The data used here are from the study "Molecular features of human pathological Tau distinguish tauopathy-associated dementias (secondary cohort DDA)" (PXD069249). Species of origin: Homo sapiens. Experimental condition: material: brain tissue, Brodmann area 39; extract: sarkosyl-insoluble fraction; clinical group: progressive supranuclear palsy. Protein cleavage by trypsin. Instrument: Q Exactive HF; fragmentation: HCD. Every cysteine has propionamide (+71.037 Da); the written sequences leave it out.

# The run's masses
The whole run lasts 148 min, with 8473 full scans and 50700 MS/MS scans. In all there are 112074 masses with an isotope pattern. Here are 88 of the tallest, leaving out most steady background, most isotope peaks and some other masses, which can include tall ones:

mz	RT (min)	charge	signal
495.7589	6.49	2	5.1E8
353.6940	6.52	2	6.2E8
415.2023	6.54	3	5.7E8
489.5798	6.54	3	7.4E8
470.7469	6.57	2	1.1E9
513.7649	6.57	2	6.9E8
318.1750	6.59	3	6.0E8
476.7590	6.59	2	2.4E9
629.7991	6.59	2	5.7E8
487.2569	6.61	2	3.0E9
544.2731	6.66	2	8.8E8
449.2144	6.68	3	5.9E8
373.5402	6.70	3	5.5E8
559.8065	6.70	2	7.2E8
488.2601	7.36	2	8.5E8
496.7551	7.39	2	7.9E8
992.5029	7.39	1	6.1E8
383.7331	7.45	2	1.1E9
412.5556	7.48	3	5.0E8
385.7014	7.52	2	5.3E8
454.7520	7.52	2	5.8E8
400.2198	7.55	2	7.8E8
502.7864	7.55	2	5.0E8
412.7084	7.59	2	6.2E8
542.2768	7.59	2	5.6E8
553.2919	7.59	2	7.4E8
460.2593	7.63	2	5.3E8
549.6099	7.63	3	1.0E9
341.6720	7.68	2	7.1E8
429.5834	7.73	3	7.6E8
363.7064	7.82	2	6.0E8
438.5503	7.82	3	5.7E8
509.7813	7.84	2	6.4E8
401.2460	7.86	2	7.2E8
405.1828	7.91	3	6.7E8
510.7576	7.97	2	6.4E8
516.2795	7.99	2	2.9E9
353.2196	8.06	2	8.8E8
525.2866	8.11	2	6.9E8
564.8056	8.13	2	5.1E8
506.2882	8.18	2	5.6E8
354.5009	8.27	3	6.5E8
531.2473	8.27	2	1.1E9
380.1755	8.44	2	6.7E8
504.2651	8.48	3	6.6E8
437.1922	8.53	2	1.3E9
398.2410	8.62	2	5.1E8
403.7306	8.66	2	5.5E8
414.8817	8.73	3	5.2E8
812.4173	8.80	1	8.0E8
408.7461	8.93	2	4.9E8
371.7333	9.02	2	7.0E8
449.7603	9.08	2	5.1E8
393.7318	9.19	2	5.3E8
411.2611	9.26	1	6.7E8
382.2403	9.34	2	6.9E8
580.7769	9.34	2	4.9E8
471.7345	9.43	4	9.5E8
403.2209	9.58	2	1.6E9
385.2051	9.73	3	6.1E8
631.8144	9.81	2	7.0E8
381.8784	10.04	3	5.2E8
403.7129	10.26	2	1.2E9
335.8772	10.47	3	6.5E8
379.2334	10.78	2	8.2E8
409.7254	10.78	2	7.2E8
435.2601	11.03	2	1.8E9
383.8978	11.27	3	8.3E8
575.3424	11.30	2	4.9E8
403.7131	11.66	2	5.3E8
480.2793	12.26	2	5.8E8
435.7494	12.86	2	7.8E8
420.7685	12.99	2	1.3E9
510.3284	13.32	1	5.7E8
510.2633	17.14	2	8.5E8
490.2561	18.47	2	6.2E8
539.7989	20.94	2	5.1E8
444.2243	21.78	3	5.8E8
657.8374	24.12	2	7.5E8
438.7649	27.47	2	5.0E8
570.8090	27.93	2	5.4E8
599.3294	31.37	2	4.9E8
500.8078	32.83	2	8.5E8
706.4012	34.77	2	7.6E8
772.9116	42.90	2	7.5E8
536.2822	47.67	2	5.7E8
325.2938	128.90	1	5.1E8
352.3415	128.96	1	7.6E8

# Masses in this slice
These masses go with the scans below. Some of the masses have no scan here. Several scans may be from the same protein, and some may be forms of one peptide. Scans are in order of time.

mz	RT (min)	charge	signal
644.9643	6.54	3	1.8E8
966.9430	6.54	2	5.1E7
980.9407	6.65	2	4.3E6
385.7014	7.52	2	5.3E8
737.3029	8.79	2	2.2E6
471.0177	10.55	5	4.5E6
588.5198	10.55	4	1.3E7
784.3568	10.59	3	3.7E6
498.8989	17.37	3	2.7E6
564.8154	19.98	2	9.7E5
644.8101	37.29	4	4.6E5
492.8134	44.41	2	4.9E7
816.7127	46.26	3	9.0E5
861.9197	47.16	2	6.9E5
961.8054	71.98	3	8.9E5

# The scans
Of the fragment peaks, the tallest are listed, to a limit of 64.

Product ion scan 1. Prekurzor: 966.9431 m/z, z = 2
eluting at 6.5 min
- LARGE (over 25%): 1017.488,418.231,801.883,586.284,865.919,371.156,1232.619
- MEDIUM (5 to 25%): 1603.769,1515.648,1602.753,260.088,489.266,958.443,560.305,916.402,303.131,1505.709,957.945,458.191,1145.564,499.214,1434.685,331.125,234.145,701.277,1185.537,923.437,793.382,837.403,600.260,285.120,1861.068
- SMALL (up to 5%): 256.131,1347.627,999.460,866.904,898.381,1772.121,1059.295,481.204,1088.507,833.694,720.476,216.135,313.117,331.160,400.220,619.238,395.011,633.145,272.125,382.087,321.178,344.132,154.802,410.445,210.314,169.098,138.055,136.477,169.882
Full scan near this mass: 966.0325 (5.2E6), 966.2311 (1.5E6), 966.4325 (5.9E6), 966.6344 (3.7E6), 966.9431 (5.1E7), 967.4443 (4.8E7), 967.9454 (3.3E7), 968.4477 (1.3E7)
Best match: SDGAPASDSKPGSSEAAPSSK (confidence 0.99)
Fragment annotation:
| m/z | ion |
|---|---|
| 1017.488 | y11 |
| 418.231 | y4 |
| 801.883 | y17(2+) |
| 586.284 | internal PASDSK |
| 865.919 | y19(2+) |
| 371.156 | internal PASD |
| 1232.619 | y13 |
| 1603.769 | y17 isotope |
| 1515.648 | b17 |
| 1602.753 | y17 |
| 260.088 | b3 |
| 489.266 | y5 |
| 958.443 | precursor-NH3(2+) |
| 560.305 | y6 |
| 916.402 | b10 |
| 303.131 | a4 |
| 1505.709 | y16 |
| 957.945 | precursor-H2O(2+) |
| 458.191 | internal PASDS |
| 499.214 | b6 |
| 1434.685 | y15 |
| 331.125 | b4 |
| 234.145 | y2 |
| 701.277 | b8 |
| 923.437 | y20(2+) |
| 793.382 | y17-NH3(2+) |
| 837.403 | y18(2+) |
| 256.131 | internal PAS |
| 1347.627 | y14 |
| 999.460 | y11-H2O |
| 898.381 | b10-H2O |
| 481.204 | b6-H2O |
| 216.135 | y2-H2O |
| 313.117 | b4-H2O |
| 331.160 | internal DSK |
| 400.220 | y4-H2O |
| 272.125 | internal EAA |
| 321.178 | y3 |
| 169.098 | internal AP |

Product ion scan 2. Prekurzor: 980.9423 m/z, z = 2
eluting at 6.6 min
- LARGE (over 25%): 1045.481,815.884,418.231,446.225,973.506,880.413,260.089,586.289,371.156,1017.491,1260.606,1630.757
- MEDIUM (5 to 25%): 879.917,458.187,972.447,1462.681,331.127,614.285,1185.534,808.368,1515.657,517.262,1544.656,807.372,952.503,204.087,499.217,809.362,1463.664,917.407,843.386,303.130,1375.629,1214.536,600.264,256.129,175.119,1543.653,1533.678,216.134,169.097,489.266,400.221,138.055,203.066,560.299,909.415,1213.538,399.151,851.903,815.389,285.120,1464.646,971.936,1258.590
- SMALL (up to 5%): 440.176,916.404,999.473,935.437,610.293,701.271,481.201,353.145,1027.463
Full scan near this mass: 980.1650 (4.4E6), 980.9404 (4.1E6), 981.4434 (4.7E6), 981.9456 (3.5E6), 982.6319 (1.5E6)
Best match: SDGAPASDSKPGSS(+27.99)EAAPSSK (confidence 0.40); alternatively SDGAPASDSKPGS(+27.99)SEAAPSSK (confidence 0.40)
These differ only in where the modification sits.
Fragment annotation for the leading candidate:
| m/z | ion |
|---|---|
| 1045.481 | y11 |
| 815.884 | y17(2+) |
| 418.231 | y4 |
| 880.413 | y19(2+) isotope |
| 260.089 | b3 |
| 371.156 | internal PASD |
| 1260.606 | y13 |
| 1630.757 | y17 |
| 879.917 | y19(2+) |
| 458.187 | internal PASDS |
| 1462.681 | y15 |
| 331.127 | b4 |
| 1515.657 | a17 |
| 1544.656 | b17 isotope |
| 807.372 | y17-NH3(2+) |
| 499.217 | b6 |
| 303.130 | a4 |
| 1375.629 | y14 |
| 256.129 | internal PAS |
| 1543.653 | b17 |
| 1533.678 | y16 |
| 216.134 | y2-H2O |
| 169.097 | internal AP |
| 489.266 | y5 |
| 400.221 | y4-H2O |
| 203.066 | b2 |
| 560.299 | y6 |
| 971.936 | precursor-H2O(2+) |
| 916.404 | b10 |
| 701.271 | b8 |
| 481.201 | b6-H2O |
| 1027.463 | y11-H2O |

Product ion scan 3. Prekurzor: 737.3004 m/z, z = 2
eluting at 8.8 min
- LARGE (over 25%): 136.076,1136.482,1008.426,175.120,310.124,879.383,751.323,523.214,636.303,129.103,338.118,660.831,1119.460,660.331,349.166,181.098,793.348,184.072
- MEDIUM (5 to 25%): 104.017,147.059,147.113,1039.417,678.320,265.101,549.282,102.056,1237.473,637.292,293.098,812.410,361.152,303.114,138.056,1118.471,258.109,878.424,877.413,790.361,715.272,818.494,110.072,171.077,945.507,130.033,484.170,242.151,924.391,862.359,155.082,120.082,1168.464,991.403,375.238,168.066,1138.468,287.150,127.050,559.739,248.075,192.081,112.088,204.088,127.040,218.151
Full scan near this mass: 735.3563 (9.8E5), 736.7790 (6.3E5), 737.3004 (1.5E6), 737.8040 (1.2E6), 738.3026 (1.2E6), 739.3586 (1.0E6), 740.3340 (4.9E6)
Best match: YCQEQDLCCR (confidence 0.99)
Fragment annotation:
| m/z | ion |
|---|---|
| 136.076 | immonium Y |
| 1136.482 | y8 |
| 1008.426 | y7 |
| 175.120 | y1 |
| 310.124 | a2 |
| 879.383 | y6 |
| 751.323 | y5 |
| 523.214 | y3 |
| 636.303 | y4 |
| 338.118 | b2 |
| 1119.460 | y8-NH3 |
| 349.166 | y2 |
| 102.056 | immonium E |
| 303.114 | internal CQ |
| 1118.471 | y8-H2O |
| 258.109 | internal QE |
| 862.359 | y6-NH3 |
| 991.403 | y7-NH3 |
| 559.739 | y8-H2O(2+) |
| 112.088 | immonium R-NH3 |

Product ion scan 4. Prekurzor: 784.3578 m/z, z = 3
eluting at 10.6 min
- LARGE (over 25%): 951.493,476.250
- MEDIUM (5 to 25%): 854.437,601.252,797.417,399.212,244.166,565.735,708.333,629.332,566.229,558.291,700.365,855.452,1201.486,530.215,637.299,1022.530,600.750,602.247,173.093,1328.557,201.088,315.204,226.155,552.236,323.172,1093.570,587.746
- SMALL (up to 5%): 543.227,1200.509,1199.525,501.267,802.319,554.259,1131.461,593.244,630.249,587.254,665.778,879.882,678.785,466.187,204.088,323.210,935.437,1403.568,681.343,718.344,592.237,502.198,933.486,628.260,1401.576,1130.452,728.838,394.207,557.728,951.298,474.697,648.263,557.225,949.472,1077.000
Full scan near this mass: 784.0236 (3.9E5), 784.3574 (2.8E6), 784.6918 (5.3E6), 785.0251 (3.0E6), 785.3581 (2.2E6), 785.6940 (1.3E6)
Best match: AEPPKAPEQEQAAPGPAAGGEAPK + an iron(III) ion in place of three protons (+52.911 Da) (site open) (confidence 0.90)
Fragment annotation:
| m/z | ion |
|---|---|
| 951.493 | y11 |
| 476.250 | y11(2+) |
| 854.437 | y10 |
| 797.417 | y9 |
| 399.212 | y9(2+) |
| 244.166 | y2 |
| 629.332 | y7 |
| 558.291 | y6 |
| 700.365 | y8 |
| 1022.530 | y12 |
| 173.093 | a2 |
| 201.088 | b2 |
| 315.204 | y3 |
| 226.155 | y2-H2O |
| 323.172 | internal APGP |
| 1093.570 | y13 |
| 501.267 | y5 |
| 323.210 | internal PPK |
| 1403.568 | y15 |
| 933.486 | y11-H2O |
| 394.207 | internal PGPAA |

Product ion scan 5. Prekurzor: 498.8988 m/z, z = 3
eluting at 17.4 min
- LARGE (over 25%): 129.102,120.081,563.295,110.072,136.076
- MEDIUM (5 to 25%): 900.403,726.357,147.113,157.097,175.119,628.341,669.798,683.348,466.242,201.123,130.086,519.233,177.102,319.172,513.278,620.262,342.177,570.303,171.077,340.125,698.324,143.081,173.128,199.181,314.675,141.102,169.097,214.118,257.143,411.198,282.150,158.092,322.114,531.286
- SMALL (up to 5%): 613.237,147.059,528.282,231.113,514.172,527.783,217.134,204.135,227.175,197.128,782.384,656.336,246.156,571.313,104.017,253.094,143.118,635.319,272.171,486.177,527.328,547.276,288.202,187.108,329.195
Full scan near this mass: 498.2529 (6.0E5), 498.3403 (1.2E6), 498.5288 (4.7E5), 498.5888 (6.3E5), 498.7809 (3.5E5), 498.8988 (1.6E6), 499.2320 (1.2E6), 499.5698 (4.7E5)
Best match: GVVSDHCYPFSGR (confidence 0.99)
Fragment annotation:
| m/z | ion |
|---|---|
| 129.102 | a2 |
| 120.081 | immonium F |
| 563.295 | y5 |
| 110.072 | immonium H |
| 136.076 | immonium Y |
| 900.403 | y7 |
| 726.357 | y6 |
| 157.097 | b2 |
| 175.119 | y1 |
| 669.798 | y11(2+) |
| 466.242 | y4 |
| 519.233 | y8(2+) |
| 319.172 | y3 |
| 620.262 | y10(2+) |
| 340.125 | internal SDH |
| 169.097 | internal VS-H2O |
| 282.150 | y5(2+) |
| 158.092 | y1-NH3 |
| 322.114 | internal SDH-H2O |
| 514.172 | internal SDHC |
| 253.094 | internal DH |
| 187.108 | internal VS |

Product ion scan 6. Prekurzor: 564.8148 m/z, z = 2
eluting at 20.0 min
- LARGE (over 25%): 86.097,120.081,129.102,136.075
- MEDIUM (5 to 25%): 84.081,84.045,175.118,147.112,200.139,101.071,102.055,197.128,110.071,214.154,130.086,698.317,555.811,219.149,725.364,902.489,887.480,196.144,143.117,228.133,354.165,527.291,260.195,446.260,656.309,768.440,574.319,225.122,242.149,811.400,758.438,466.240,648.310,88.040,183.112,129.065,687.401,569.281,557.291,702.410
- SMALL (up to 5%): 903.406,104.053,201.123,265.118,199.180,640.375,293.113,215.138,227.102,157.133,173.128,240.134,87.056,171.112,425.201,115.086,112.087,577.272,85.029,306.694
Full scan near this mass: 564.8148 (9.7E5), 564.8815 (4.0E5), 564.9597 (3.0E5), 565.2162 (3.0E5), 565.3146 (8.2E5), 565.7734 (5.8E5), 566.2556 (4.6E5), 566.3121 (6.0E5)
Best match: QIEALQGELK (confidence 0.99)
Fragment annotation:
| m/z | ion |
|---|---|
| 86.097 | immonium L/I |
| 129.102 | y1-H2O |
| 84.081 | immonium K-NH3 |
| 84.045 | immonium E-H2O |
| 147.112 | y1 |
| 101.071 | a1 |
| 102.055 | immonium E |
| 214.154 | a2 |
| 130.086 | y1-NH3 |
| 555.811 | precursor-H2O(2+) |
| 887.480 | y8 |
| 354.165 | b3-NH3 |
| 260.195 | y2 |
| 446.260 | y4 |
| 574.319 | y5 |
| 225.122 | b2-NH3 |
| 242.149 | b2 |
| 758.438 | y7 |
| 687.401 | y6 |
| 557.291 | y5-NH3 |
| 425.201 | b4-NH3 |
Probable co-eluting peptide: LREQLQLLEEQHR [z=3] - y1 175.118, b4 527.291, y4 569.281, b5 640.375, y5 698.317, y6 811.400

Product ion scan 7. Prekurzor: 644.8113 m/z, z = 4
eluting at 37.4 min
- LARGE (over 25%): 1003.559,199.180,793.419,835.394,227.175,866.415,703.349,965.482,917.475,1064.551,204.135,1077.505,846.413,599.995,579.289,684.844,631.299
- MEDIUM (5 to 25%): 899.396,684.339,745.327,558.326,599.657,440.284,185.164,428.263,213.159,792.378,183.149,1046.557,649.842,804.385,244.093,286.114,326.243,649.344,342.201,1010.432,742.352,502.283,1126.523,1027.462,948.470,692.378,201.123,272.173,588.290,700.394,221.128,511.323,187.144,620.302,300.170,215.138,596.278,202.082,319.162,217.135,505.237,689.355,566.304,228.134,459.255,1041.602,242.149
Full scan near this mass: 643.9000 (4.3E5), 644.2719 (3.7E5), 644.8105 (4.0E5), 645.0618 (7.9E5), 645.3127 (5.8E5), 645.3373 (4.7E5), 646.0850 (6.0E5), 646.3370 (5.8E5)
Best match: KTQTVCNFTDGALVQHQEWDGK (confidence 0.99)
Fragment annotation:
| m/z | ion |
|---|---|
| 204.135 | y2 |
| 1077.505 | b9-NH3 |
| 846.413 | b7 |
| 684.844 | y12(2+) isotope |
| 899.396 | y7 |
| 684.339 | y12(2+) |
| 745.327 | y6-NH3 |
| 558.326 | b5 |
| 792.378 | y14(2+) |
| 244.093 | internal DGA |
| 1010.432 | y8-NH3 |
| 1126.523 | y9 |
| 1027.462 | y8 |
| 221.128 | b4-H2O(2+) |
| 620.302 | y10(2+) |
| 596.278 | b10-H2O(2+) |
| 319.162 | y3 |
| 505.237 | y4 |
| 459.255 | b4 |
| 242.149 | internal GAL |

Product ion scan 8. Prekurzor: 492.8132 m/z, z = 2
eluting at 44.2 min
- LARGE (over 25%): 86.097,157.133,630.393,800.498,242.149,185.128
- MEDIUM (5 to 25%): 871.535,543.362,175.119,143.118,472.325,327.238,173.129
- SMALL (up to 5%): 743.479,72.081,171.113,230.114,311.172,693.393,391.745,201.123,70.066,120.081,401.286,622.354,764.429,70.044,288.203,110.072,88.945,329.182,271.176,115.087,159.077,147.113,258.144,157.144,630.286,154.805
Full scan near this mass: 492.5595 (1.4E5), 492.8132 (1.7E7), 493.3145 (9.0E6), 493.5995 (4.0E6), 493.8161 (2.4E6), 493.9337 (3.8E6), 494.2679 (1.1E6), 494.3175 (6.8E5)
Best match: LAGLSAALLR (confidence 0.99)
Fragment annotation:
| m/z | ion |
|---|---|
| 86.097 | immonium L/I |
| 157.133 | a2 |
| 630.393 | y6 |
| 800.498 | y8 |
| 242.149 | b3 |
| 185.128 | b2 |
| 871.535 | y9 |
| 543.362 | y5 |
| 175.119 | y1 |
| 143.118 | internal GL-CO |
| 472.325 | y4 |
| 173.129 | internal LS-CO |
| 743.479 | y7 |
| 171.113 | internal GL |
| 230.114 | internal SAA |
| 391.745 | y8-H2O(2+) |
| 201.123 | internal LS |
| 401.286 | y3 |
| 288.203 | y2 |
| 329.182 | internal AGLS |
| 271.176 | y2-NH3 |
| 159.077 | internal SA |
| 258.144 | internal GLS |

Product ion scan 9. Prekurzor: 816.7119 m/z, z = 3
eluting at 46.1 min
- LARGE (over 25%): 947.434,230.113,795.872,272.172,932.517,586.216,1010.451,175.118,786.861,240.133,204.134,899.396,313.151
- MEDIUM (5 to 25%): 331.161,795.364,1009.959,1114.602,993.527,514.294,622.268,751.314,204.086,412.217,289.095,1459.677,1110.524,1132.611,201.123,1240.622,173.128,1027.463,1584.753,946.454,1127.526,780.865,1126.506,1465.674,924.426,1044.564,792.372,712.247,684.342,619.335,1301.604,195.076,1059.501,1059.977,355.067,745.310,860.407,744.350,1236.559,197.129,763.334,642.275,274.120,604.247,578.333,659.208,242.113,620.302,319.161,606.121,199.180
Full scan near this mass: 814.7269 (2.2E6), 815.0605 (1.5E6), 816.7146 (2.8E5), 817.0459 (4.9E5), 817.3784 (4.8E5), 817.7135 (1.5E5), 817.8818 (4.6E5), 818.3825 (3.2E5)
Against scan 7, the neutral mass is about 128.10 Da lighter. Shared peaks include that scan's y2, y3, y7, y8, y9, y10(2+), y12(2+) and y14(2+). Moved by the same mass: that scan's b4 to 331.161 (b3 here).
Best match: TQTVCNFTDGALVQHQEWDGK (confidence 0.99)
Fragment annotation:
| m/z | ion |
|---|---|
| 230.113 | b2 |
| 1010.451 | y8-NH3 |
| 204.134 | y2 |
| 899.396 | y7 |
| 313.151 | b3-H2O |
| 331.161 | b3 |
| 1009.959 | y17(2+) |
| 412.217 | b4-H2O |
| 1027.463 | y8 |
| 1126.506 | y9 |
| 1465.674 | y13-NH3 |
| 792.372 | y14(2+) |
| 684.342 | y12(2+) |
| 1059.501 | y18(2+) |
| 745.310 | y6-NH3 |
| 620.302 | y10(2+) |
| 319.161 | y3 |

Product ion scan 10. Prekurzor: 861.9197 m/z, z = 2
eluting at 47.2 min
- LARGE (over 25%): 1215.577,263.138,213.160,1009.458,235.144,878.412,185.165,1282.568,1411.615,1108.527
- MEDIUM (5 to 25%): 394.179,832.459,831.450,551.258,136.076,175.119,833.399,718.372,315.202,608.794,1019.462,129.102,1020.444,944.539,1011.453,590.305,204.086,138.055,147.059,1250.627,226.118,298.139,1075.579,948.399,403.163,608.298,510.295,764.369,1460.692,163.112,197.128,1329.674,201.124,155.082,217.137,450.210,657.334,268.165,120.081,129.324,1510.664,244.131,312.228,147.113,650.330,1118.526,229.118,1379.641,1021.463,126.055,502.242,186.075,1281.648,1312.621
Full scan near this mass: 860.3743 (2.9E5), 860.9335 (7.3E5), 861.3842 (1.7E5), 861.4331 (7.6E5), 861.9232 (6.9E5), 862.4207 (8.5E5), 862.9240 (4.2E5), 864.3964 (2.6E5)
Best match: LVVECVMNNVTCTR (confidence 0.99)
Fragment annotation:
| m/z | ion |
|---|---|
| 213.160 | b2 |
| 1009.458 | y8 |
| 878.412 | y7 |
| 185.165 | a2 |
| 1282.568 | y10 |
| 1411.615 | y11 |
| 1108.527 | y9 |
| 551.258 | y4 |
| 175.119 | y1 |
| 403.163 | internal VEC |
| 764.369 | y6 |
| 450.210 | y3 |
| 1510.664 | y12 |
| 312.228 | b3 |
| 650.330 | y5 |
Probable co-eluting peptide: VSGVECMIIANDATVK [z=2] - y1 147.113, b3 244.131, y7 718.372, y8 831.450, y9 944.539, y10 1075.579

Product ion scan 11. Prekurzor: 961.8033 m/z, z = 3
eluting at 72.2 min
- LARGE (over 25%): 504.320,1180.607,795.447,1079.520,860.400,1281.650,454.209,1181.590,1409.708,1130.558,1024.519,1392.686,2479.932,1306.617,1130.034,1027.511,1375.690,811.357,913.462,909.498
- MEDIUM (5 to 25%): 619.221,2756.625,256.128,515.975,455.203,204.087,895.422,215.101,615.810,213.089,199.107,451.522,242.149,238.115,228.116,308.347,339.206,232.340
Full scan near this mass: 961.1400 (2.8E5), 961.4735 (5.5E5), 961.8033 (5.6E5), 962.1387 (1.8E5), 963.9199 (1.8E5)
Best match: unassigned

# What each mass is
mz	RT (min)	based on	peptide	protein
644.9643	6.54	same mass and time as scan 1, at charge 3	SDGAPASDSKPGSSEAAPSSK	BASP1
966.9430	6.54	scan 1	SDGAPASDSKPGSSEAAPSSK	BASP1
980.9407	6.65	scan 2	SDGAPASDSKPGSS(+27.99)EAAPSSK (site uncertain)	BASP1
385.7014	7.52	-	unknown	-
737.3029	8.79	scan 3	YCQEQDLCCR	TINAGL1
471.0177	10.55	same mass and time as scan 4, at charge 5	AEPPKAPEQEQAAPGPAAGGEAPK plus an iron(III) ion in place of three protons (+52.911 Da), site not determined	BASP1
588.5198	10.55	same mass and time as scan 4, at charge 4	AEPPKAPEQEQAAPGPAAGGEAPK plus an iron(III) ion in place of three protons (+52.911 Da), site not determined	BASP1
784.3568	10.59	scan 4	AEPPKAPEQEQAAPGPAAGGEAPK and an iron(III) ion in place of three protons (+52.911 Da), position not fixed by the fragments	BASP1
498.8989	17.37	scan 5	GVVSDHCYPFSGR	TINAGL1
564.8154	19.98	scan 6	QIEALQGELK	EEA1
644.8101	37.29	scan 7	KTQTVCNFTDGALVQHQEWDGK	FABP5
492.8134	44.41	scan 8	LAGLSAALLR	ALDH5A1
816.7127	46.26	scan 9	TQTVCNFTDGALVQHQEWDGK	FABP5 (or a close relative)
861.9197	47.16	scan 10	LVVECVMNNVTCTR	FABP5
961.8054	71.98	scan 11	unknown	-

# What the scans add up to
- Scans 1, 2 and 4: 2 peptides of Brain acid soluble protein 1 (BASP1, P80723). These scans cover residues 98-121 and 164-184 of its 227 residues.
- Scans 3 and 5: 2 peptides of Tubulointerstitial nephritis antigen-like (TINAGL1, Q9GZM7). These scans cover residues 47-56 and 286-298 of its 467 residues.
- Scans 7, 9 and 10: 3 peptides of Fatty acid-binding protein 5 (FABP5, Q01469). These scans cover residues 82-103 and 116-129 of its 135 residues. 1 of the peptides could also come from a close relative.